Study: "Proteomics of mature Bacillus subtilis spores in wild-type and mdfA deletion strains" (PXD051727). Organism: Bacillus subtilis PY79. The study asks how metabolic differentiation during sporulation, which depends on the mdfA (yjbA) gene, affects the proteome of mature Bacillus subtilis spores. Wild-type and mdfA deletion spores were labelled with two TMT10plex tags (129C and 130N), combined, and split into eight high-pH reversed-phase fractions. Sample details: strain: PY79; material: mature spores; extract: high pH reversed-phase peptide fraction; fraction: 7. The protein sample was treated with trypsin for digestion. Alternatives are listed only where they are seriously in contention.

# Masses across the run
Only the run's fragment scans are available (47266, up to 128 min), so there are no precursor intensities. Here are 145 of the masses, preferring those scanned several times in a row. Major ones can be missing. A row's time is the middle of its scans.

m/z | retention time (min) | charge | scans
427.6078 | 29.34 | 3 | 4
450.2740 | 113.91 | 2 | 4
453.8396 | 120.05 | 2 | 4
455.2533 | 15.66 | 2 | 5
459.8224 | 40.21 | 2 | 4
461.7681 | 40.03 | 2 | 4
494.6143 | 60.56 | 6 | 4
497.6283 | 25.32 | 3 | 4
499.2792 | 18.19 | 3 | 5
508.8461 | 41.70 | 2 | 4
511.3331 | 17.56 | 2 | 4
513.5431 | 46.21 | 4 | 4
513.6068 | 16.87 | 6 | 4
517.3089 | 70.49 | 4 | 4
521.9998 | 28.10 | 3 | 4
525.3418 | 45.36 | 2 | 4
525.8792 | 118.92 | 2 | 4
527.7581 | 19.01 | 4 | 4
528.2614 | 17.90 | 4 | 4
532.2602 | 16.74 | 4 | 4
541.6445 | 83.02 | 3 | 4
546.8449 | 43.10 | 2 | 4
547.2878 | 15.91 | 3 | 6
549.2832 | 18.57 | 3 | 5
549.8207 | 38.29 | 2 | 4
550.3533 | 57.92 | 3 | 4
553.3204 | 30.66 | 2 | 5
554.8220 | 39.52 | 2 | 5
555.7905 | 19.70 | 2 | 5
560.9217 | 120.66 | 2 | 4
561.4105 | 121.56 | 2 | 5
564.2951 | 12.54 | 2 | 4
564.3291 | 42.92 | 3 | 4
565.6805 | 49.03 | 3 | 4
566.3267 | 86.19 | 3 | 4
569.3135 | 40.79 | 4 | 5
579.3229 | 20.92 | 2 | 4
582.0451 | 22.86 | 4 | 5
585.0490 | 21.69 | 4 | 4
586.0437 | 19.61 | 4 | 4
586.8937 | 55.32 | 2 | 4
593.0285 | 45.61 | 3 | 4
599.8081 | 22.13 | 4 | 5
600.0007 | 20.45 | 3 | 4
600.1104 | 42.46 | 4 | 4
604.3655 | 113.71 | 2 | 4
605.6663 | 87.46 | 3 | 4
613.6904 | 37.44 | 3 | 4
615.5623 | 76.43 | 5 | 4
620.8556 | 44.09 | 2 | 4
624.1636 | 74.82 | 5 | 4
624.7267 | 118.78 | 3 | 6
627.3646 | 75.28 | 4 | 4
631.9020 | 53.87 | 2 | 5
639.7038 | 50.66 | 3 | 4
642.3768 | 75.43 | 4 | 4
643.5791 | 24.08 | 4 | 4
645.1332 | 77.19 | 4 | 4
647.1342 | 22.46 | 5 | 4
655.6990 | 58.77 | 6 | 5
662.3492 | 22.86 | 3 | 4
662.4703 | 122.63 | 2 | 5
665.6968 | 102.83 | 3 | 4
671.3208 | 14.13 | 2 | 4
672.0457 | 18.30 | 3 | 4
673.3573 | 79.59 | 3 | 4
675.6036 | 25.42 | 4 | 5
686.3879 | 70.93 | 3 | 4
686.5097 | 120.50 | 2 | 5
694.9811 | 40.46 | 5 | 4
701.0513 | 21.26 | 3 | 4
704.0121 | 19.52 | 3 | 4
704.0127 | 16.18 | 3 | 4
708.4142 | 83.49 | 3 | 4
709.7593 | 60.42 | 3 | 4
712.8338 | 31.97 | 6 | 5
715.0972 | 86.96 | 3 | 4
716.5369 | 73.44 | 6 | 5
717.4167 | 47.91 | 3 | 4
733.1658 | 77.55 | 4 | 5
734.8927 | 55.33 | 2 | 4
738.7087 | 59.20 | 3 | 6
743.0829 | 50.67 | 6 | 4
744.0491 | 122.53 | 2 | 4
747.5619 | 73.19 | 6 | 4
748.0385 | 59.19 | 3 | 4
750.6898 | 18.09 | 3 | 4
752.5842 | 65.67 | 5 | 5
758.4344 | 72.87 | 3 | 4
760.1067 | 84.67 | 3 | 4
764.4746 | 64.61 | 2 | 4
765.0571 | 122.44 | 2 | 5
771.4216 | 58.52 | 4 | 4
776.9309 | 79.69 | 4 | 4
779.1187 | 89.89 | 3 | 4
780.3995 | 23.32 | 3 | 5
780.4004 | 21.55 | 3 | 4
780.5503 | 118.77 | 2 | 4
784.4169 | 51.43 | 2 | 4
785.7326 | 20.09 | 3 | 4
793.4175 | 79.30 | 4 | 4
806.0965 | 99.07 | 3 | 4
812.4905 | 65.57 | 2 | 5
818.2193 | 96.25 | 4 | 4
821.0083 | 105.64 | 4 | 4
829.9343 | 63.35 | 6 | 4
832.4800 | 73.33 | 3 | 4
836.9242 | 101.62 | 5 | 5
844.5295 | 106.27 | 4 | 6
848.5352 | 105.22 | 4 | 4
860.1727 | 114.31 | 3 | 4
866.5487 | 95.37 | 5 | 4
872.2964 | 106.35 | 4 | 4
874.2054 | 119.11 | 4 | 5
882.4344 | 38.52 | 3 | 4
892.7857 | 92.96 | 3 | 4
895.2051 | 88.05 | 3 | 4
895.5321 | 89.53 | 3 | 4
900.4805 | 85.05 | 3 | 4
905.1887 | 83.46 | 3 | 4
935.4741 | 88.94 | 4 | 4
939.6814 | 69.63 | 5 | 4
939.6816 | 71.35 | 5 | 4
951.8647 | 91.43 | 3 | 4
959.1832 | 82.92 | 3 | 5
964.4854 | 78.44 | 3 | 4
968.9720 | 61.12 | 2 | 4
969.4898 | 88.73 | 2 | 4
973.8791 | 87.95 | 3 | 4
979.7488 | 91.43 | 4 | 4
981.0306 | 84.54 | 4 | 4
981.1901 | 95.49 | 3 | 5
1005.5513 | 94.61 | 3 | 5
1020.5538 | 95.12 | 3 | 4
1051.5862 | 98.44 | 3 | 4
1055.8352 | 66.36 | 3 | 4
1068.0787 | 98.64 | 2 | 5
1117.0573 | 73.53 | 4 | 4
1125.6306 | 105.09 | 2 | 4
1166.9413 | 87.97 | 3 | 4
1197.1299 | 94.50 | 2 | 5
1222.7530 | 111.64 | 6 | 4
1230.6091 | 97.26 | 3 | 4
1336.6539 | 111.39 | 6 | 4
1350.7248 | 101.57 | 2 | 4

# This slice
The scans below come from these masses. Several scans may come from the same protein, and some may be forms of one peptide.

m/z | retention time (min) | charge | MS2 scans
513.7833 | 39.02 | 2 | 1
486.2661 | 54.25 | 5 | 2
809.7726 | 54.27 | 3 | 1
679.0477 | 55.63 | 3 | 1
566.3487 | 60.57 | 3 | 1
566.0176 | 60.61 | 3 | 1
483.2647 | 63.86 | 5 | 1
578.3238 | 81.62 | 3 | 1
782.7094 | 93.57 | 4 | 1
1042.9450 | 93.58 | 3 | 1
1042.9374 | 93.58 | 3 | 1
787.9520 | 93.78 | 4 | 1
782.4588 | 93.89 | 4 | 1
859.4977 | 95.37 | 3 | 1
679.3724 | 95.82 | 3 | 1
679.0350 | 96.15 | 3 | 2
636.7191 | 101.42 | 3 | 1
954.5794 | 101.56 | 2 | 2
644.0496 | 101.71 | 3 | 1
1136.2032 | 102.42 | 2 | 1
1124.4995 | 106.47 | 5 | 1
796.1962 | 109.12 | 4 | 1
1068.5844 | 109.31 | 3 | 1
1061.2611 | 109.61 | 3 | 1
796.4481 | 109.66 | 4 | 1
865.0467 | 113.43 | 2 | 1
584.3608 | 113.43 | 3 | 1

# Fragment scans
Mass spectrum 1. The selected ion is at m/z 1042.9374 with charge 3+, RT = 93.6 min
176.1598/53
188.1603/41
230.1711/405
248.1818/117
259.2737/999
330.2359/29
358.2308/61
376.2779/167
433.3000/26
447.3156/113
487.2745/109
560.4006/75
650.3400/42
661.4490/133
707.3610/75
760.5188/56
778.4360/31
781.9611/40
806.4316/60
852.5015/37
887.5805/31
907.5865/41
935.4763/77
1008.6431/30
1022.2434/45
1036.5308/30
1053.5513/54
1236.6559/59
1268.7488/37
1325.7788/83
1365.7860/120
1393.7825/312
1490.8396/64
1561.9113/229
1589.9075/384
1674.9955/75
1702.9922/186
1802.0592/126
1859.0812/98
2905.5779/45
Rank 1: [TMT6plex]-QEYGVETK[TMT6plex]PVIVGPYTFVTLAK[TMT6plex] (0.99)
Protein: 5-methyltetrahydropteroyltriglutamate--homocysteine methyltransferase (metE, P80877)
Fragment matches:
* 230.1711 = whole tag
* 1589.9075 = b(10)
* 1393.7825 = b(8)
* 1561.9113 = a(10)
* 1702.9922 = b(11)
* 376.2779 = y(1)
* 661.4490 = y(4)
* 1802.0592 = b(12)
* 1365.7860 = a(8)
* 447.3156 = y(2)
* 487.2745 = b(2)
* 1859.0812 = b(13)
* 1325.7788 = y(10)
* 935.4763 = b(6)
* 707.3610 = b(4)
* 560.4006 = y(3)
* 1674.9955 = a(11)
* 1490.8396 = b(9)
* 358.2308 = b(1)
* 806.4316 = b(5)
* 760.5188 = y(5)
* 650.3400 = b(3)
* 907.5865 = y(6)
* 1268.7488 = y(9)
* 778.4360 = a(5)
* 1036.5308 = b(7)
* 1008.6431 = y(7)
* 330.2359 = a(1)

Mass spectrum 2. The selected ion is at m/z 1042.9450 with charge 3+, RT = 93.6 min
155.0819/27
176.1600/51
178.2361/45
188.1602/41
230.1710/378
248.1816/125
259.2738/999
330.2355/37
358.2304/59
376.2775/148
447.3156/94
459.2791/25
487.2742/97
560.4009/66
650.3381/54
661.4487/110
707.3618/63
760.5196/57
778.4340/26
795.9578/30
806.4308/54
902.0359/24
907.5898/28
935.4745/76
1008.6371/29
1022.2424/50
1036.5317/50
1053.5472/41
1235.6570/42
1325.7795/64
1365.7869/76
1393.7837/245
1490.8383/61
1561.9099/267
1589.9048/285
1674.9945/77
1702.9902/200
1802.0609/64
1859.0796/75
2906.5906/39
The same precursor as scan 1 and at about the same time. Shared peaks include that scan's y(1), y(2), y(3), y(4), y(5), y(6), y(7) and y(10).
Rank 1: [TMT6plex]-QEYGVETK[TMT6plex]PVIVGPYTFVTLAK[TMT6plex] (0.99)
Protein: 5-methyltetrahydropteroyltriglutamate--homocysteine methyltransferase (metE, P80877)
Fragment matches:
* 230.1710 = whole tag
* 1589.9048 = b(10)
* 1561.9099 = a(10)
* 1393.7837 = b(8)
* 1702.9902 = b(11)
* 376.2775 = y(1)
* 661.4487 = y(4)
* 487.2742 = b(2)
* 447.3156 = y(2)
* 1674.9945 = a(11)
* 935.4745 = b(6)
* 1365.7869 = a(8)
* 1859.0796 = b(13)
* 560.4009 = y(3)
* 1325.7795 = y(10)
* 1802.0609 = b(12)
* 707.3618 = b(4)
* 1490.8383 = b(9)
* 358.2304 = b(1)
* 760.5196 = y(5)
* 806.4308 = b(5)
* 650.3381 = b(3)
* 1036.5317 = b(7)
* 330.2355 = a(1)
* 1008.6371 = y(7)
* 907.5898 = y(6)
* 155.0819 = GP internal
* 778.4340 = a(5)
* 459.2791 = a(2)

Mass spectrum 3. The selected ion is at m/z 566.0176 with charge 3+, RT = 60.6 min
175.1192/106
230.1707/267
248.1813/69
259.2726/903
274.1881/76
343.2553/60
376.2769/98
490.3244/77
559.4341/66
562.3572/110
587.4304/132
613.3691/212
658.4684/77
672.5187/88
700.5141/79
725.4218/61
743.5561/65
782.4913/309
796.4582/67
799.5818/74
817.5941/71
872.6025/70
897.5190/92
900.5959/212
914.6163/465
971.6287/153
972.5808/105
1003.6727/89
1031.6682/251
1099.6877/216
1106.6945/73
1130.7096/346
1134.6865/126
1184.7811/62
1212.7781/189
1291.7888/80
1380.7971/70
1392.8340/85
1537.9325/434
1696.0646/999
Rank 1: [TMT6plex]-K[TMT6plex]ALEAYWK[TMT6plex] (0.99)
Protein: 5-methyltetrahydropteroyltriglutamate--homocysteine methyltransferase (metE, P80877)
Fragment matches:
* 230.1707 = whole tag
* 900.5959 = b(4)
* 971.6287 = b(5)
* 587.4304 = b(1)
* 1134.6865 = b(6)
* 562.3572 = y(2)
* 376.2769 = y(1)
* 658.4684 = b(2)
* 1106.6945 = a(6)
* 872.6025 = a(4)
* 796.4582 = y(4)
* 559.4341 = a(1)
* 743.5561 = a(3)
* 725.4218 = y(3)

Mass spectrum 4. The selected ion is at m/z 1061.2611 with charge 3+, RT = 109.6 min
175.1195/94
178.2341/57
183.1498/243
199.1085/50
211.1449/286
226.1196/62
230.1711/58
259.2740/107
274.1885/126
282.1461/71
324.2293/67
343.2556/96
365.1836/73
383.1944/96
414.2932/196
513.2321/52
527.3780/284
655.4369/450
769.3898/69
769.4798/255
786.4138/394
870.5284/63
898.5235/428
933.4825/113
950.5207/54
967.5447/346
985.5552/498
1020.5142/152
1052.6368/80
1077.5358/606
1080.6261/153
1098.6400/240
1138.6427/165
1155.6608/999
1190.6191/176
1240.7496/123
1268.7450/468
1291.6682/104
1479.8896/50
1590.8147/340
Rank 1: [TMT6plex]-LALQNESLGLPLLPTTTIGSFPQSAEVR (0.99)
Protein: 5-methyltetrahydropteroyltriglutamate--homocysteine methyltransferase (metE, P80877)
Fragment matches:
* 1155.6608 = b(9)
* 1077.5358 = y(10)
* 985.5552 = b(7)
* 1268.7450 = b(10)
* 655.4369 = b(4)
* 898.5235 = b(6)
* 786.4138 = y(7)
* 967.5447 = b(7)-H2O
* 1590.8147 = y(15)
* 211.1449 = LP internal
* 527.3780 = b(3)
* 769.4798 = b(5)
* 183.1498 = LP-CO internal
* 1098.6400 = b(8)
* 414.2932 = b(2)
* 1190.6191 = y(11)
* 1138.6427 = b(9)-NH3
* 1080.6261 = b(8)-H2O
* 1020.5142 = y(9)
* 274.1885 = y(2)
* 1240.7496 = a(10)
* 933.4825 = y(8)
* 1291.6682 = y(12)
* 343.2556 = b(1)
* 175.1195 = y(1)
* 769.3898 = y(7)-NH3
* 324.2293 = LPL internal
* 870.5284 = a(6)
* 226.1196 = PQ internal
* 230.1711 = whole tag
* 513.2321 = PQSAE internal
* 199.1085 = PT internal

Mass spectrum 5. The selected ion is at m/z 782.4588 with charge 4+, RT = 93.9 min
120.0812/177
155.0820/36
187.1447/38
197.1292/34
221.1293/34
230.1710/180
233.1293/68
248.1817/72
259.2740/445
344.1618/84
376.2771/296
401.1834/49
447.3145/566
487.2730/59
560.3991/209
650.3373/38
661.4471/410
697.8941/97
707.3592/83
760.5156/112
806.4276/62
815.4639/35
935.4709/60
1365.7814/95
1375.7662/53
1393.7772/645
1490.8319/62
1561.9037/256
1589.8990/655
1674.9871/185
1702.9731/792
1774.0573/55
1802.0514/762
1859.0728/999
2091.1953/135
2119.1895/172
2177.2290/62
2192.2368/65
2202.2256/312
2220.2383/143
Same neutral mass as scan 2, in a different charge state and at about the same time. Shared peaks include that scan's b(11), b(12), b(13), y(1), y(2), y(3), y(4) and y(5).
Rank 1: [TMT6plex]-QEYGVETK[TMT6plex]PVIVGPYTFVTLAK[TMT6plex] (0.99)
Protein: 5-methyltetrahydropteroyltriglutamate--homocysteine methyltransferase (metE, P80877)
Fragment matches:
* 1859.0728 = b(13)
* 1702.9731 = b(11)
* 1802.0514 = b(12)
* 1589.8990 = b(10)
* 1393.7772 = b(8)
* 447.3145 = y(2)
* 661.4471 = y(4)
* 2202.2256 = b(16)-H2O
* 376.2771 = y(1)
* 1561.9037 = a(10)
* 560.3991 = y(3)
* 1674.9871 = a(11)
* 230.1710 = whole tag
* 120.0812 = Imm-F
* 2119.1895 = b(15)
* 2220.2383 = b(16)
* 2091.1953 = a(15)
* 760.5156 = y(5)
* 1365.7814 = a(8)
* 707.3592 = b(4)
* 2192.2368 = a(16)
* 806.4276 = b(5)
* 1490.8319 = b(9)
* 935.4709 = b(6)
* 487.2730 = b(2)
* 1774.0573 = a(12)
* 1375.7662 = b(8)-H2O
* 650.3373 = b(3)
* 155.0820 = GP internal
* 197.1292 = PV internal

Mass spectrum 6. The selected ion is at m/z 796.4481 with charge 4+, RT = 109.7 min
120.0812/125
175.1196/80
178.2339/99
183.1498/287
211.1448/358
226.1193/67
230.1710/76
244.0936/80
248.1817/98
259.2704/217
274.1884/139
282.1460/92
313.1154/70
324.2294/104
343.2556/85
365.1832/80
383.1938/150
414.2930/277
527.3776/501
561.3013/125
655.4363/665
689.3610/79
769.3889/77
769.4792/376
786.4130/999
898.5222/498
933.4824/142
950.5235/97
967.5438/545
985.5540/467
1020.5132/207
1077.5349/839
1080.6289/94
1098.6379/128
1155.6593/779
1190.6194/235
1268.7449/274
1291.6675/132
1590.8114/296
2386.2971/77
Rank 1: [TMT6plex]-LALQNESLGLPLLPTTTIGSFPQSAEVR isolated at M+1 (0.99)
Protein: 5-methyltetrahydropteroyltriglutamate--homocysteine methyltransferase (metE, P80877)
Fragment matches:
* 786.4130 = y(7)
* 1077.5349 = y(10)
* 1155.6593 = b(9)
* 655.4363 = b(4)
* 967.5438 = b(7)-H2O
* 527.3776 = b(3)
* 898.5222 = b(6)
* 985.5540 = b(7)
* 769.4792 = b(5)
* 211.1448 = LP internal
* 1590.8114 = y(15)
* 183.1498 = LP-CO internal
* 414.2930 = b(2)
* 1268.7449 = b(10)
* 1190.6194 = y(11)
* 1020.5132 = y(9)
* 933.4824 = y(8)
* 274.1884 = y(2)
* 1291.6675 = y(12)
* 1098.6379 = b(8)
* 561.3013 = y(5)
* 120.0812 = Imm-F
* 324.2294 = LPL internal
* 1080.6289 = b(8)-H2O
* 343.2556 = b(1)
* 244.0936 = NE internal
* 175.1196 = y(1)
* 689.3610 = y(6)
* 769.3889 = y(7)-NH3
* 230.1710 = whole tag
* 226.1193 = PQ internal

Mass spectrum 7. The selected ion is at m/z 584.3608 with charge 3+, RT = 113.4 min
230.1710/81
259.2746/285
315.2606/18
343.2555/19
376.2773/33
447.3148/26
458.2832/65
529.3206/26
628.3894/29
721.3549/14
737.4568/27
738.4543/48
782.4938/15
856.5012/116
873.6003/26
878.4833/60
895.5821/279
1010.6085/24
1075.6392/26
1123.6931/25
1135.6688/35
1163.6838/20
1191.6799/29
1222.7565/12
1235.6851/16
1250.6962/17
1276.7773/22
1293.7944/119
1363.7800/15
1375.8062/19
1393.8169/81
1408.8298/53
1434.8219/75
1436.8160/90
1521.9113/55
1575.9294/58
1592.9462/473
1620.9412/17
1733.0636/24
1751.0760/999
Rank 1: [TMT6plex]-LDAVLDILSIAK[TMT6plex] plus a sodium ion in place of a proton (+21.982 Da), site not determined (0.45); or [TMT6plex]-LDAVLDIISIAK[TMT6plex] + a sodium ion in place of a proton (+21.982 Da) (site open) (0.45)
Protein: 5-methyltetrahydropteroyltriglutamate--homocysteine methyltransferase (metE, P80877)
Fragment matches for the first candidate:
* 1751.0760 = prec
* 1293.7944 = y(10)
* 230.1710 = whole tag
* 458.2832 = b(2)
* 878.4833 = b(6)
* 1408.8298 = y(11)
* 376.2773 = y(1)
* 628.3894 = b(4)
* 1191.6799 = b(9)
* 529.3206 = b(3)
* 873.6003 = y(6)
* 447.3148 = y(2)
* 1123.6931 = y(8)
* 1010.6085 = y(7)
* 1276.7773 = y(10)-NH3
* 1163.6838 = a(9)
* 1375.8062 = b(11)
* 343.2555 = b(1)
* 315.2606 = a(1)
* 1222.7565 = y(9)

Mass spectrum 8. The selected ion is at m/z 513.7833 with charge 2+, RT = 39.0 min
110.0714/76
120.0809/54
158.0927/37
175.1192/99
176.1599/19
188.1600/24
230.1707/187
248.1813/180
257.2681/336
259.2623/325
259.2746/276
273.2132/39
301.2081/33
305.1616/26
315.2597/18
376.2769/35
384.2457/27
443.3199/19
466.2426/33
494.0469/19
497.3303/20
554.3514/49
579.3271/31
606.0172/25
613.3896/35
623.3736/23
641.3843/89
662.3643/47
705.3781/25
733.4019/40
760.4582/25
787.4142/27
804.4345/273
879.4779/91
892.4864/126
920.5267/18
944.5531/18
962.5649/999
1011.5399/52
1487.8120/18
Rank 1: [TMT6plex]-AM[Oxidation]LGSFR (0.90)
Protein: Stage V sporulation protein M (spoVM, P37817)
Fragment matches:
* 230.1707 = whole tag
* 175.1192 = y(1)
* 641.3843 = b(5)-CH4SO
* 120.0809 = Imm-F
* 554.3514 = b(4)-CH4SO
* 662.3643 = y(6)-CH4SO
* 273.2132 = a(1)
* 158.0927 = y(1)-NH3
* 301.2081 = b(1)
* 466.2426 = y(4)
* 579.3271 = y(5)
* 384.2457 = b(2)-CH4SO
* 305.1616 = y(2)-NH3
* 705.3781 = b(5)
* 497.3303 = b(3)-CH4SO

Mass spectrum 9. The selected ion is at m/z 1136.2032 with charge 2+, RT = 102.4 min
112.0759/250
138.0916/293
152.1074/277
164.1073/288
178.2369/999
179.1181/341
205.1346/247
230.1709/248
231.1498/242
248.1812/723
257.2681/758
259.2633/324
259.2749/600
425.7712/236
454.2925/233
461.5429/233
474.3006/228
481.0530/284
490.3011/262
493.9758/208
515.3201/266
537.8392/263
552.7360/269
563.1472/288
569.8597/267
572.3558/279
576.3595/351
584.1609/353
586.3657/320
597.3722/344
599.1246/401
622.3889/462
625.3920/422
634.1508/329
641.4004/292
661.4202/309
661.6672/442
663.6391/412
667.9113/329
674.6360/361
Rank 1: unknown

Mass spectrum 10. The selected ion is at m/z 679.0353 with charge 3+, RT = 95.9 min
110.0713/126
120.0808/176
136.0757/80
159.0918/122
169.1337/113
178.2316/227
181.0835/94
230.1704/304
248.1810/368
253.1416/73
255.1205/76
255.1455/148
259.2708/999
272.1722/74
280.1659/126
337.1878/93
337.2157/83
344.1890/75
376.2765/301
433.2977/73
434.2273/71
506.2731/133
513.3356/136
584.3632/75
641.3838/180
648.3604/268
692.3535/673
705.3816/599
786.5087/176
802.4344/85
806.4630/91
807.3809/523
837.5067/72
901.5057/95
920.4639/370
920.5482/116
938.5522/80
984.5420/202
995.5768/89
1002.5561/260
Rank 1: [TMT6plex]-GM[Oxidation]LTGPVTILN[Deamidated]WSFPR (0.99)
Protein: 5-methyltetrahydropteroyltriglutamate--homocysteine methyltransferase (metE, P80877)
Fragment matches:
* 692.3535 = y(5)
* 705.3816 = b(5)
* 807.3809 = y(6)
* 920.4639 = y(7)
* 230.1704 = whole tag
* 648.3604 = b(4)
* 1002.5561 = b(8)
* 984.5420 = b(8)-H2O
* 641.3838 = b(5)-CH4SO
* 120.0808 = Imm-F
* 255.1455 = y(2)-NH3
* 506.2731 = y(4)
* 159.0918 = Imm-W
* 901.5057 = b(7)
* 802.4344 = b(6)
* 938.5522 = b(8)-CH4SO
* 584.3632 = b(4)-CH4SO
* 272.1722 = y(2)
* 837.5067 = b(7)-CH4SO
* 434.2273 = b(2)

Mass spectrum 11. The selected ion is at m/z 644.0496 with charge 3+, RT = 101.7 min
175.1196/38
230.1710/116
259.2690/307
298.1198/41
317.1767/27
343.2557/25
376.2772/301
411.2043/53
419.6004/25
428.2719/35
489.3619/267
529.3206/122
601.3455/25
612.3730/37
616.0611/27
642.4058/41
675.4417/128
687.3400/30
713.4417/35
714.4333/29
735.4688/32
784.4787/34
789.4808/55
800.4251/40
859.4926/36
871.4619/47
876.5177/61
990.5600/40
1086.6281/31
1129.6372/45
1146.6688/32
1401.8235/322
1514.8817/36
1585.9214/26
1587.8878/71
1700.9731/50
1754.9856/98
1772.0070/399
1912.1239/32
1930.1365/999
Rank 1: no reliable match

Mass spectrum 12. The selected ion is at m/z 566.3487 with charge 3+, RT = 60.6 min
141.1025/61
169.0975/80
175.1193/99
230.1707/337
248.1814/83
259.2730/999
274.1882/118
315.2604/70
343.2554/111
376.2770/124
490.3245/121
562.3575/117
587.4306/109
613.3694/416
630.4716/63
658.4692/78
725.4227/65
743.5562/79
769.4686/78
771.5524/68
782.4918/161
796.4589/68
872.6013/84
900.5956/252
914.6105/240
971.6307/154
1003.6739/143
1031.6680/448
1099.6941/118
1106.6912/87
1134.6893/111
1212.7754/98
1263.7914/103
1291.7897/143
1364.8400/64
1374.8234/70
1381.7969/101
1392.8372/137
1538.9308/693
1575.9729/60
Rank 1: [TMT6plex]-K[TMT6plex]ALEAYWK[TMT6plex] isolated at M+1 (0.99)
Protein: 5-methyltetrahydropteroyltriglutamate--homocysteine methyltransferase (metE, P80877)
Fragment matches:
* 230.1707 = whole tag
* 900.5956 = b(4)
* 971.6307 = b(5)
* 376.2770 = y(1)
* 562.3575 = y(2)
* 1134.6893 = b(6)
* 587.4306 = b(1)
* 872.6013 = a(4)
* 743.5562 = a(3)
* 658.4692 = b(2)
* 796.4589 = y(4)
* 771.5524 = b(3)
* 725.4227 = y(3)
* 630.4716 = a(2)

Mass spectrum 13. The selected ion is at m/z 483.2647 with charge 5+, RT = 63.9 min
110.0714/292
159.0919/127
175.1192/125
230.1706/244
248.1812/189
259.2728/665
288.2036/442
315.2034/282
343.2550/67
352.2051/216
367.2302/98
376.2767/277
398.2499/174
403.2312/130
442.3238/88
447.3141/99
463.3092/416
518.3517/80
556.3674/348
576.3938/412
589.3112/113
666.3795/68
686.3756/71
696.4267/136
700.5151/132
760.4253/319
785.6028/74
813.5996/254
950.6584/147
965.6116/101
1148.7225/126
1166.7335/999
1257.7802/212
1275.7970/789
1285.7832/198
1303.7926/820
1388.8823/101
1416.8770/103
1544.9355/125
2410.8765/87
Rank 1: [TMT6plex]-K[TMT6plex]LLHTDHIQM[Oxidation]MWDLR isolated at M+1 (0.50); or [TMT6plex]-K[TMT6plex]LLHTDHIQMM[Oxidation]WDLR isolated at M+1 (0.30); or [TMT6plex]-K[TMT6plex]LLHTDHIQ[Deamidated]M[Oxidation]MWDLR (0.10)
Protein: 5-amino-6-(5-phospho-D-ribitylamino)uracil phosphatase YcsE (ycsE, P42962)
Fragment matches for the first candidate:
* 1166.7335 = b(6)
* 1303.7926 = b(7)
* 1275.7970 = a(7)
* 288.2036 = y(2)
* 110.0714 = Imm-H
* 813.5996 = b(3)
* 230.1706 = whole tag
* 1285.7832 = b(7)-H2O
* 950.6584 = b(4)
* 700.5151 = b(2)
* 403.2312 = y(3)
* 159.0919 = Imm-W
* 1148.7225 = b(6)-H2O
* 1544.9355 = b(9)
* 175.1192 = y(1)
* 589.3112 = y(4)
* 1416.8770 = b(8)
* 1388.8823 = a(8)
* 785.6028 = a(3)

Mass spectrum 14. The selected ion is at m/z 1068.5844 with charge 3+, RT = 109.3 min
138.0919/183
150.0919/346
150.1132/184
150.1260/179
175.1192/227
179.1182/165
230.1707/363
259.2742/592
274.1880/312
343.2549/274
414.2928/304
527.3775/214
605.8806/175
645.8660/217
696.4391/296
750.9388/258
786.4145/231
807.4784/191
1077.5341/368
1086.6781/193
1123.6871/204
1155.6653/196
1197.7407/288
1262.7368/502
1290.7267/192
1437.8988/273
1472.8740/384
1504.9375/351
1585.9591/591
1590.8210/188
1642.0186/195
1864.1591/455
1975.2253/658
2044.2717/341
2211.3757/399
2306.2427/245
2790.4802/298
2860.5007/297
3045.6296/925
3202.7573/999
Rank 1: unassigned

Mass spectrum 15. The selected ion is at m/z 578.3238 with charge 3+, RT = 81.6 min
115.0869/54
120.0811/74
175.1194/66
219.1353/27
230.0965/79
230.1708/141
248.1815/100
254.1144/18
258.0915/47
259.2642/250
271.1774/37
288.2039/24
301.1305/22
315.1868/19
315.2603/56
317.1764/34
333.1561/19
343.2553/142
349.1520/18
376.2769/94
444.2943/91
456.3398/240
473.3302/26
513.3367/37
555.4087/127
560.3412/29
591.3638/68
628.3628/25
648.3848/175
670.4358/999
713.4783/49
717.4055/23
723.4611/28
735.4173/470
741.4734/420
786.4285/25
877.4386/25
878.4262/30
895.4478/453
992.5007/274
Rank 1: [TMT6plex]-ILVDAPC[Carbamidomethyl]SGFGVIR (0.99)
Protein: Probable ribosomal RNA small subunit methyltransferase B (rsmB, P94464)
Fragment matches:
* 670.4358 = b(4)
* 735.4173 = y(7)
* 895.4478 = y(8)
* 741.4734 = b(5)
* 992.5007 = y(9)
* 456.3398 = b(2)
* 648.3848 = y(6)
* 343.2553 = b(1)
* 230.1708 = whole tag
* 555.4087 = b(3)
* 444.2943 = y(4)
* 230.0965 = PC[Carbamidomethyl]-CO internal
* 120.0811 = Imm-F
* 591.3638 = y(5)
* 175.1194 = y(1)
* 315.2603 = a(1)
* 713.4783 = a(5)
* 258.0915 = PC[Carbamidomethyl] internal
* 271.1774 = y(2)-NH3
* 878.4262 = y(8)-NH3
* 723.4611 = b(5)-H2O
* 877.4386 = y(8)-H2O
* 288.2039 = y(2)
* 717.4055 = y(7)-H2O
* 349.1520 = SGFG internal

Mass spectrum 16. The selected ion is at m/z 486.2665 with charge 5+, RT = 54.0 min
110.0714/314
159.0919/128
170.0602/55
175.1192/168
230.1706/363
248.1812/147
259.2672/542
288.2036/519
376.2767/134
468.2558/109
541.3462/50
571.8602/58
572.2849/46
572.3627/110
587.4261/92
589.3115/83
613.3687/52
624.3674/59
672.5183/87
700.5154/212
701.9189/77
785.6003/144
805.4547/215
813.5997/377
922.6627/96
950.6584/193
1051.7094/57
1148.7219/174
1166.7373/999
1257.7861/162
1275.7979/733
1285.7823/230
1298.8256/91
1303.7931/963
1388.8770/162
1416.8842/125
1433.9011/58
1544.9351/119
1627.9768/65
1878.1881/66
Rank 1: [TMT6plex]-K[TMT6plex]LLHTDHIQM[Oxidation]M[Oxidation]WDLR (0.99)
Protein: 5-amino-6-(5-phospho-D-ribitylamino)uracil phosphatase YcsE (ycsE, P42962)
Fragment matches:
* 1166.7373 = b(6)
* 1303.7931 = b(7)
* 1275.7979 = a(7)
* 288.2036 = y(2)
* 813.5997 = b(3)
* 230.1706 = whole tag
* 110.0714 = Imm-H
* 1285.7823 = b(7)-H2O
* 700.5154 = b(2)
* 950.6584 = b(4)
* 1148.7219 = b(6)-H2O
* 175.1192 = y(1)
* 1388.8770 = a(8)
* 785.6003 = a(3)
* 159.0919 = Imm-W
* 1416.8842 = b(8)
* 1544.9351 = b(9)
* 922.6627 = a(4)
* 587.4261 = b(1)
* 672.5183 = a(2)
* 589.3115 = y(4)
* 1627.9768 = b(10)-CH4SO
* 1051.7094 = b(5)
* 572.2849 = y(4)-NH3

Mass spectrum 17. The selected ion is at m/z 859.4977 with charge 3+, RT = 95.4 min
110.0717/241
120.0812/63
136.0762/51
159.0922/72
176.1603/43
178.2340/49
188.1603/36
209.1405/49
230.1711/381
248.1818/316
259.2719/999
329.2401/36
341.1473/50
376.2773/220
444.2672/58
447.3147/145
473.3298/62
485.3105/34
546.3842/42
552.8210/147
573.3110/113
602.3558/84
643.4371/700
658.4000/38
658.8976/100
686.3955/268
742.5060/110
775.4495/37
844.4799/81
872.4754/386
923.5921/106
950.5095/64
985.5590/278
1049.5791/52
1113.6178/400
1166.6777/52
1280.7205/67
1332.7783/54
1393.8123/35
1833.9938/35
Rank 1: [TMT6plex]-VDELWIQPSSSLLHVPVAK[TMT6plex] (0.99)
Protein: 5-methyltetrahydropteroyltriglutamate--homocysteine methyltransferase (metE, P80877)
Fragment matches:
* 643.4371 = y(4)
* 1113.6178 = b(7)
* 872.4754 = b(5)
* 230.1711 = whole tag
* 985.5590 = b(6)
* 686.3955 = b(4)
* 110.0717 = Imm-H
* 376.2773 = y(1)
* 447.3147 = y(2)
* 573.3110 = b(3)
* 742.5060 = y(5)
* 844.4799 = a(5)
* 159.0922 = Imm-W
* 444.2672 = b(2)
* 546.3842 = y(3)
* 658.4000 = a(4)
* 329.2401 = b(1)

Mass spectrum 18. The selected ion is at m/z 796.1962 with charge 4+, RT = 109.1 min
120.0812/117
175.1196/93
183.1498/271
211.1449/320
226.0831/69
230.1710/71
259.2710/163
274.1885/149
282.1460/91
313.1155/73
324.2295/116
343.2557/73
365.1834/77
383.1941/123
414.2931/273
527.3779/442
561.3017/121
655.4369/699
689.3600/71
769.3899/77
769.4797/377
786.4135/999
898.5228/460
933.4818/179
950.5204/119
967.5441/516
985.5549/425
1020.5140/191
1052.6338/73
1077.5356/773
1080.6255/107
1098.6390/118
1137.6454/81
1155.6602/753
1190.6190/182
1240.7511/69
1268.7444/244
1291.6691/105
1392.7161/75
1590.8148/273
Same neutral mass as scan 4, at another charge and at about the same time. Recurring here: that scan's y(2), y(7), y(8), y(9), y(10), y(11), y(12) and y(15).
Rank 1: [TMT6plex]-LALQNESLGLPLLPTTTIGSFPQSAEVR (0.99)
Protein: 5-methyltetrahydropteroyltriglutamate--homocysteine methyltransferase (metE, P80877)
Fragment matches:
* 786.4135 = y(7)
* 1077.5356 = y(10)
* 1155.6602 = b(9)
* 655.4369 = b(4)
* 967.5441 = b(7)-H2O
* 898.5228 = b(6)
* 527.3779 = b(3)
* 985.5549 = b(7)
* 769.4797 = b(5)
* 211.1449 = LP internal
* 1590.8148 = y(15)
* 414.2931 = b(2)
* 183.1498 = LP-CO internal
* 1268.7444 = b(10)
* 1020.5140 = y(9)
* 1190.6190 = y(11)
* 933.4818 = y(8)
* 274.1885 = y(2)
* 561.3017 = y(5)
* 1098.6390 = b(8)
* 120.0812 = Imm-F
* 324.2295 = LPL internal
* 1080.6255 = b(8)-H2O
* 1291.6691 = y(12)
* 175.1196 = y(1)
* 1137.6454 = b(9)-H2O
* 769.3899 = y(7)-NH3
* 1392.7161 = y(13)
* 343.2557 = b(1)
* 230.1710 = whole tag
* 689.3600 = y(6)
* 1240.7511 = a(10)

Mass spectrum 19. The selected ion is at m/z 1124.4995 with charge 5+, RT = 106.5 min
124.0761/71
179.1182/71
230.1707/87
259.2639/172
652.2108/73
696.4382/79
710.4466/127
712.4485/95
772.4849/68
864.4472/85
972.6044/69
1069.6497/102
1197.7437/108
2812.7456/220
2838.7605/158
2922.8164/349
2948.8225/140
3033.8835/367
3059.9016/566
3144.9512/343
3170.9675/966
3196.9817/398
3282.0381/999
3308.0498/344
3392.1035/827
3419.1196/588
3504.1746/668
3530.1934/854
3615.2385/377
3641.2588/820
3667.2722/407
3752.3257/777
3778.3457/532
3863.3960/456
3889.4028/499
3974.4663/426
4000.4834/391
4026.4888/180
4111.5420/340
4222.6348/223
Rank 1: no reliable match

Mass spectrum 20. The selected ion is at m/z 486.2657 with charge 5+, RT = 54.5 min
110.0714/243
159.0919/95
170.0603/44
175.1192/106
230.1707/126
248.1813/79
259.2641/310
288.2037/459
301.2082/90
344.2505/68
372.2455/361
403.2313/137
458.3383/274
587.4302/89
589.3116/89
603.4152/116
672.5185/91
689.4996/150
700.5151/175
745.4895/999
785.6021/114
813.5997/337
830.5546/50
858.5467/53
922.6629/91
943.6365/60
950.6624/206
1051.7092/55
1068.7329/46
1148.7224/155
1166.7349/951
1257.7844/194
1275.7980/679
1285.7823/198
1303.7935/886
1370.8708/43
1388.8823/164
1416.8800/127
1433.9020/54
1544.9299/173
The same precursor as scan 16. Shared peaks include scan 16's b(5), b(6), b(7), b(8), b(9), y(1), y(2) and y(4).
Rank 1: [TMT6plex]-K[TMT6plex]LLHTDHIQM[Oxidation]M[Oxidation]WDLR (0.99)
Protein: 5-amino-6-(5-phospho-D-ribitylamino)uracil phosphatase YcsE (ycsE, P42962)
Fragment matches:
* 1166.7349 = b(6)
* 1303.7935 = b(7)
* 1275.7980 = a(7)
* 288.2037 = y(2)
* 813.5997 = b(3)
* 110.0714 = Imm-H
* 950.6624 = b(4)
* 1285.7823 = b(7)-H2O
* 700.5151 = b(2)
* 1544.9299 = b(9)
* 1388.8823 = a(8)
* 1148.7224 = b(6)-H2O
* 403.2313 = y(3)
* 1416.8800 = b(8)
* 230.1707 = whole tag
* 785.6021 = a(3)
* 175.1192 = y(1)
* 159.0919 = Imm-W
* 922.6629 = a(4)
* 672.5185 = a(2)
* 587.4302 = b(1)
* 589.3116 = y(4)
* 1051.7092 = b(5)

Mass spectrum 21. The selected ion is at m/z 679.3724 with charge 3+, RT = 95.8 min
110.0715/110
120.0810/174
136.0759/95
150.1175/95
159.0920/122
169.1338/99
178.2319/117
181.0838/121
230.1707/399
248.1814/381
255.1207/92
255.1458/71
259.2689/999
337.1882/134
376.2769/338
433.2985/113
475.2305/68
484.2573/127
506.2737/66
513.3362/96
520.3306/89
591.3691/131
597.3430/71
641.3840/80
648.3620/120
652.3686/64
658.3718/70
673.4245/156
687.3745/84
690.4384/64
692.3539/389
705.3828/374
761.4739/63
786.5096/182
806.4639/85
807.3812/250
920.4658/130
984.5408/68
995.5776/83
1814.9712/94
Rank 1: [TMT6plex]-GM[Oxidation]LTGPVTILN[Deamidated]WSFPR isolated at M+1 (0.85); or another sequence or form (0.15)
Protein: 5-methyltetrahydropteroyltriglutamate--homocysteine methyltransferase (metE, P80877)
Fragment matches:
* 230.1707 = whole tag
* 692.3539 = y(5)
* 705.3828 = b(5)
* 807.3812 = y(6)
* 120.0810 = Imm-F
* 920.4658 = y(7)
* 159.0920 = Imm-W
* 648.3620 = b(4)
* 687.3745 = b(5)-H2O
* 641.3840 = b(5)-CH4SO
* 255.1458 = y(2)-NH3
* 984.5408 = b(8)-H2O
* 506.2737 = y(4)

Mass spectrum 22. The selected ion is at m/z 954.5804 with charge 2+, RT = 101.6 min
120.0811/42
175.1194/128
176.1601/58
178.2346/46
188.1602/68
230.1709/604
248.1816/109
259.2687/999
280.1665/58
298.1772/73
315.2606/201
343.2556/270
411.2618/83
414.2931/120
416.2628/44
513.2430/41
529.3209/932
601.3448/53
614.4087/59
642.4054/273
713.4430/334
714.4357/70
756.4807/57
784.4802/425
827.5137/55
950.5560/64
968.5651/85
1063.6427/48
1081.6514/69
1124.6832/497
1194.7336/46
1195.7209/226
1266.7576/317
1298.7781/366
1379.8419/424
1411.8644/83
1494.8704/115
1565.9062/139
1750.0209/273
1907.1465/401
Rank 1: [TMT6plex]-LADIAAPSILLGQAIGR (0.99)
Protein: Phosphatidylglycerol--prolipoprotein diacylglyceryl transferase (lgt, O34752)
Fragment matches:
* 529.3209 = b(3)
* 230.1709 = whole tag
* 1124.6832 = y(11)
* 784.4802 = b(6)
* 1379.8419 = y(14)
* 713.4430 = b(5)
* 1266.7576 = y(13)
* 642.4054 = b(4)
* 343.2556 = b(1)
* 1195.7209 = y(12)
* 315.2606 = a(1)
* 1565.9062 = y(16)
* 175.1194 = y(1)
* 414.2931 = b(2)
* 1494.8704 = y(15)
* 968.5651 = b(8)
* 411.2618 = PSIL internal
* 298.1772 = PSI internal
* 714.4357 = y(7)
* 1081.6514 = b(9)
* 950.5560 = b(8)-H2O
* 614.4087 = a(4)
* 280.1665 = PSI-H2O internal
* 756.4807 = a(6)
* 827.5137 = y(8)
* 601.3448 = y(6)
* 1063.6427 = b(9)-H2O
* 1194.7336 = b(10)
* 416.2628 = y(4)

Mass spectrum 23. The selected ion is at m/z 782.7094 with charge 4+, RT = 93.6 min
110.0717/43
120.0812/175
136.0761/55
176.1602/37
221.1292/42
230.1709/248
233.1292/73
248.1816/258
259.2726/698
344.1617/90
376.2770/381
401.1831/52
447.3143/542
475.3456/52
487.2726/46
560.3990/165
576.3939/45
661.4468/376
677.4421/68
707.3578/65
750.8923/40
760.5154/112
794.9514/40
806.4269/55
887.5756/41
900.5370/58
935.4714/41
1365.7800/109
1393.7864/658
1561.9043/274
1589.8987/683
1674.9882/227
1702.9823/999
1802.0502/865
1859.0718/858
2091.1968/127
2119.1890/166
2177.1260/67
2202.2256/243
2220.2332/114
Rank 1: [TMT6plex]-QEYGVETK[TMT6plex]PVIVGPYTFVTLAK[TMT6plex] isolated at M+1 (0.99)
Protein: 5-methyltetrahydropteroyltriglutamate--homocysteine methyltransferase (metE, P80877)
Fragment matches:
* 1702.9823 = b(11)
* 1802.0502 = b(12)
* 1859.0718 = b(13)
* 1589.8987 = b(10)
* 1393.7864 = b(8)
* 447.3143 = y(2)
* 376.2770 = y(1)
* 661.4468 = y(4)
* 1561.9043 = a(10)
* 230.1709 = whole tag
* 2202.2256 = b(16)-H2O
* 1674.9882 = a(11)
* 120.0812 = Imm-F
* 2119.1890 = b(15)
* 560.3990 = y(3)
* 2091.1968 = a(15)
* 2220.2332 = b(16)
* 760.5154 = y(5)
* 1365.7800 = a(8)
* 707.3578 = b(4)
* 806.4269 = b(5)
* 136.0761 = Imm-Y
* 487.2726 = b(2)
* 935.4714 = b(6)

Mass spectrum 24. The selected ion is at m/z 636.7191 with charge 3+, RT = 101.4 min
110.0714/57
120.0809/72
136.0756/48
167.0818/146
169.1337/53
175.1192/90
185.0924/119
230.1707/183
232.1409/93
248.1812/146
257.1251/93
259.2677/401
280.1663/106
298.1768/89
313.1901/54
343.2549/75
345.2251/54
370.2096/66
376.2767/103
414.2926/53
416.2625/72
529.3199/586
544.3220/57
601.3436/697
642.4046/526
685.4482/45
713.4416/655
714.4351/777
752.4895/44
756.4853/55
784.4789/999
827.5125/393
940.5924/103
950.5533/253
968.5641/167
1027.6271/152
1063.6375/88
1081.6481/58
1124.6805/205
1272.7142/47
Same neutral mass as scan 22, in a different charge state and at about the same time. Shared peaks include that scan's b(6), b(8), b(9), y(1), y(4), y(6), y(8) and y(11).
Rank 1: [TMT6plex]-LADIAAPSILLGQAIGR (0.99)
Protein: Phosphatidylglycerol--prolipoprotein diacylglyceryl transferase (lgt, O34752)
Fragment matches:
* 784.4789 = b(6)
* 601.3436 = y(6)
* 713.4416 = b(5)
* 529.3199 = b(3)
* 642.4046 = b(4)
* 827.5125 = y(8)
* 950.5533 = b(8)-H2O
* 1124.6805 = y(11)
* 230.1707 = whole tag
* 968.5641 = b(8)
* 1027.6271 = y(10)
* 167.0818 = PS-H2O internal
* 185.0924 = PS internal
* 280.1663 = PSI-H2O internal
* 940.5924 = y(9)
* 257.1251 = GQA internal
* 232.1409 = y(2)
* 175.1192 = y(1)
* 298.1768 = PSI internal
* 1063.6375 = b(9)-H2O
* 343.2549 = b(1)
* 416.2625 = y(4)
* 370.2096 = LGQA internal
* 1081.6481 = b(9)
* 544.3220 = y(5)
* 756.4853 = a(6)
* 313.1901 = QAI internal
* 345.2251 = y(3)
* 414.2926 = b(2)
* 685.4482 = a(5)

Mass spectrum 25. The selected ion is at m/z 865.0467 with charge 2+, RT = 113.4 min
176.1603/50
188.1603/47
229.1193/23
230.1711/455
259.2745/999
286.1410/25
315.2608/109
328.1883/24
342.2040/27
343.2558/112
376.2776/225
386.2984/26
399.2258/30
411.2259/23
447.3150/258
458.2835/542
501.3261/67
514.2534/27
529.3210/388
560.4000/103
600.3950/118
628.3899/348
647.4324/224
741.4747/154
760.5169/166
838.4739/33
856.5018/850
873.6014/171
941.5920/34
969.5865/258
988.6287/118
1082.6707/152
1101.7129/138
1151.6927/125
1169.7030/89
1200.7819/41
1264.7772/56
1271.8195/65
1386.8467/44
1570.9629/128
Rank 1: [TMT6plex]-LDAVLDILSIAK[TMT6plex] (0.50); or [TMT6plex]-LDAVLDIISIAK[TMT6plex] (0.50)
Protein: 5-methyltetrahydropteroyltriglutamate--homocysteine methyltransferase (metE, P80877)
Fragment matches for the first candidate:
* 856.5018 = b(6)
* 458.2835 = b(2)
* 230.1711 = whole tag
* 529.3210 = b(3)
* 628.3899 = b(4)
* 969.5865 = b(7)
* 447.3150 = y(2)
* 376.2776 = y(1)
* 647.4324 = y(4)
* 873.6014 = y(6)
* 760.5169 = y(5)
* 741.4747 = b(5)
* 1082.6707 = b(8)
* 1101.7129 = y(8)
* 1151.6927 = b(9)-H2O
* 988.6287 = y(7)
* 600.3950 = a(4)
* 343.2558 = b(1)
* 315.2608 = a(1)
* 560.4000 = y(3)
* 1169.7030 = b(9)
* 501.3261 = a(3)
* 1271.8195 = y(10)
* 1264.7772 = b(10)-H2O
* 1386.8467 = y(11)
* 1200.7819 = y(9)
* 941.5920 = a(7)
* 399.2258 = DAVL internal
* 342.2040 = LDI internal
* 286.1410 = DAV internal
* 328.1883 = VLD internal
* 229.1193 = LD internal

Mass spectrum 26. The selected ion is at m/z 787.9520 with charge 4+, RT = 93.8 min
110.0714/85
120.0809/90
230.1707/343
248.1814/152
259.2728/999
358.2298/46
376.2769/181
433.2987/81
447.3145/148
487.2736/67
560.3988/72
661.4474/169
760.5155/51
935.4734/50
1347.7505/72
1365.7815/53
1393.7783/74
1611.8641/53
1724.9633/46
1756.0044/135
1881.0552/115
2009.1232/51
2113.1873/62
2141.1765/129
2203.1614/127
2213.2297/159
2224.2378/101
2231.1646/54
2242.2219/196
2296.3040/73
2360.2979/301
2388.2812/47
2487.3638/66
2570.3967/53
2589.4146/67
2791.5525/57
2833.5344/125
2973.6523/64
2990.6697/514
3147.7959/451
Rank 1: unknown

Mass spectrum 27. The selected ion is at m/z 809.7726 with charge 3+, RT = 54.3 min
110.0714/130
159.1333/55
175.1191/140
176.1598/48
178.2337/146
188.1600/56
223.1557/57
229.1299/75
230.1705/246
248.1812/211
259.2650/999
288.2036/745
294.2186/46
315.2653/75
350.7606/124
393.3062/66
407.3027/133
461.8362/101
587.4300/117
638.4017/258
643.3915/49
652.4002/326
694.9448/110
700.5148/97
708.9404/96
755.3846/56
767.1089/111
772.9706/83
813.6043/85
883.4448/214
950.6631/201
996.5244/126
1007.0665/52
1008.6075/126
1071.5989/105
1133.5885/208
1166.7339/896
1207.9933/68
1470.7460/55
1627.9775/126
Same neutral mass as scan 16, in a different charge state and at about the same time. Recurring here: scan 16's b(1), b(2), b(3), b(4), b(6), y(1) and y(2).
Rank 1: [TMT6plex]-K[TMT6plex]LLHTDHIQM[Oxidation]M[Oxidation]WDLR (0.99)
Protein: 5-amino-6-(5-phospho-D-ribitylamino)uracil phosphatase YcsE (ycsE, P42962)
Fragment matches:
* 1166.7339 = b(6)
* 288.2036 = y(2)
* 652.4002 = b(7)++
* 230.1705 = whole tag
* 950.6631 = b(4)
* 175.1191 = y(1)
* 407.3027 = b(3)++
* 110.0714 = Imm-H
* 1627.9775 = b(10)-CH4SO
* 350.7606 = b(2)++
* 587.4300 = b(1)
* 700.5148 = b(2)
* 708.9404 = b(8)++
* 813.6043 = b(3)
* 772.9706 = b(9)++
* 643.3915 = b(7)-H2O++
* 294.2186 = b(1)++

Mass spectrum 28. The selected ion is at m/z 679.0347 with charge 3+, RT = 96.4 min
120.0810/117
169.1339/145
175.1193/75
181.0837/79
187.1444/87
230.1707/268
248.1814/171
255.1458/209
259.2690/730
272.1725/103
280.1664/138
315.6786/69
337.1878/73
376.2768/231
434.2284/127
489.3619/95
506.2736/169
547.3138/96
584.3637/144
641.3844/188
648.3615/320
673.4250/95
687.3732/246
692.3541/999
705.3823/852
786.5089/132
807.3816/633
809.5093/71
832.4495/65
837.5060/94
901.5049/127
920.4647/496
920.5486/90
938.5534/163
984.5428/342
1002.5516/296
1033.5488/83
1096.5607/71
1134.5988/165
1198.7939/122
The same precursor as scan 10. Shared peaks include that scan's b(5), b(7), b(8), y(2), y(4), y(5), y(6) and y(7).
Rank 1: [TMT6plex]-GM[Oxidation]LTGPVTILN[Deamidated]WSFPR (0.99)
Protein: 5-methyltetrahydropteroyltriglutamate--homocysteine methyltransferase (metE, P80877)
Fragment matches:
* 692.3541 = y(5)
* 705.3823 = b(5)
* 807.3816 = y(6)
* 920.4647 = y(7)
* 984.5428 = b(8)-H2O
* 648.3615 = b(4)
* 1002.5516 = b(8)
* 230.1707 = whole tag
* 687.3732 = b(5)-H2O
* 255.1458 = y(2)-NH3
* 641.3844 = b(5)-CH4SO
* 506.2736 = y(4)
* 1134.5988 = y(9)
* 938.5534 = b(8)-CH4SO
* 584.3637 = b(4)-CH4SO
* 901.5049 = b(7)
* 434.2284 = b(2)
* 120.0810 = Imm-F
* 272.1725 = y(2)
* 547.3138 = b(3)
* 837.5060 = b(7)-CH4SO
* 1033.5488 = y(8)
* 175.1193 = y(1)

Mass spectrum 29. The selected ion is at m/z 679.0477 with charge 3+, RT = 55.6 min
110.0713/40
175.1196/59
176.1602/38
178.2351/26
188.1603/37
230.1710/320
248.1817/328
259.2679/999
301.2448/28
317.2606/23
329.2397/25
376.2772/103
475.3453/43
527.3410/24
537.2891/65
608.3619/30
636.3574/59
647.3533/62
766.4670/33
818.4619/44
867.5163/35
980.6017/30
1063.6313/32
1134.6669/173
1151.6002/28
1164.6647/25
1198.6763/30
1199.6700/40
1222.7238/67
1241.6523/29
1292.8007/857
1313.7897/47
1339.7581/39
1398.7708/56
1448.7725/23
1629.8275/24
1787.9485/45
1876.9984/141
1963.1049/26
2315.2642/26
Rank 1: not identified

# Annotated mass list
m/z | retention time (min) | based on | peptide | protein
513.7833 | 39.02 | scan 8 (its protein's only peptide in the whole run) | [TMT6plex]-AM[Oxidation]LGSFR | spoVM (rests on one peptide)
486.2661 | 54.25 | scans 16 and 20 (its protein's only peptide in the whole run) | [TMT6plex]-K[TMT6plex]LLHTDHIQM[Oxidation]M[Oxidation]WDLR | ycsE (rests on one peptide)
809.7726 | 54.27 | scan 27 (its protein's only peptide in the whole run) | [TMT6plex]-K[TMT6plex]LLHTDHIQM[Oxidation]M[Oxidation]WDLR | ycsE (rests on one peptide)
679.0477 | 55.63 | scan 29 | not assigned | -
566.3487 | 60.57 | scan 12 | [TMT6plex]-K[TMT6plex]ALEAYWK[TMT6plex] isolated at M+1 | metE
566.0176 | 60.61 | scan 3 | [TMT6plex]-K[TMT6plex]ALEAYWK[TMT6plex] | metE
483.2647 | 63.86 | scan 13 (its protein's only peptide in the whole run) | [TMT6plex]-K[TMT6plex]LLHTDHIQM[Oxidation]MWDLR isolated at M+1 (modification uncertain) | ycsE (rests on one peptide)
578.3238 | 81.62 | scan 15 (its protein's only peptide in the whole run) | [TMT6plex]-ILVDAPC[Carbamidomethyl]SGFGVIR | rsmB (rests on one peptide)
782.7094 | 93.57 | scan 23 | [TMT6plex]-QEYGVETK[TMT6plex]PVIVGPYTFVTLAK[TMT6plex] isolated at M+1 | metE
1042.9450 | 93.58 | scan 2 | [TMT6plex]-QEYGVETK[TMT6plex]PVIVGPYTFVTLAK[TMT6plex] | metE
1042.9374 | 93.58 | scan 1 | [TMT6plex]-QEYGVETK[TMT6plex]PVIVGPYTFVTLAK[TMT6plex] | metE
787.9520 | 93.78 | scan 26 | not assigned | -
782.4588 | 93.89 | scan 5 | [TMT6plex]-QEYGVETK[TMT6plex]PVIVGPYTFVTLAK[TMT6plex] | metE
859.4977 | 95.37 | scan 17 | [TMT6plex]-VDELWIQPSSSLLHVPVAK[TMT6plex] | metE
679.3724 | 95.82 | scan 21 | [TMT6plex]-GM[Oxidation]LTGPVTILN[Deamidated]WSFPR isolated at M+1 | metE
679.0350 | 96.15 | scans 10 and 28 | [TMT6plex]-GM[Oxidation]LTGPVTILN[Deamidated]WSFPR | metE
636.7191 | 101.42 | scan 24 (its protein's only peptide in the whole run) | [TMT6plex]-LADIAAPSILLGQAIGR | lgt (rests on one peptide)
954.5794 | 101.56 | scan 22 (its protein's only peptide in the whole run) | [TMT6plex]-LADIAAPSILLGQAIGR | lgt (rests on one peptide)
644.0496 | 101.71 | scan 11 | not assigned | -
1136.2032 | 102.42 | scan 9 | not assigned | -
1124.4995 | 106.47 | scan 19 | not assigned | -
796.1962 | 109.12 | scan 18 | [TMT6plex]-LALQNESLGLPLLPTTTIGSFPQSAEVR | metE
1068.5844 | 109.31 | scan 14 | not assigned | -
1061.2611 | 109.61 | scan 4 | [TMT6plex]-LALQNESLGLPLLPTTTIGSFPQSAEVR | metE
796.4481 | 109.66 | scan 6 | [TMT6plex]-LALQNESLGLPLLPTTTIGSFPQSAEVR isolated at M+1 | metE
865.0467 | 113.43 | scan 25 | [TMT6plex]-LDAVLDILSIAK[TMT6plex] (I or L uncertain) | metE
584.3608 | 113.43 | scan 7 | [TMT6plex]-LDAVLDILSIAK[TMT6plex] + a sodium ion in place of a proton (+21.982 Da) (site open) (I or L uncertain) | metE

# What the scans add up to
- Scans 1, 2, 3, 4, 5, 6, 7, 10, 12, 17, 18, 21, 23, 25 and 28: 6 peptides of 5-methyltetrahydropteroyltriglutamate--homocysteine methyltransferase (metE, P80877). These scans cover residues 22-29, 147-168, 303-333, 418-445 and 554-569 of its 762 residues.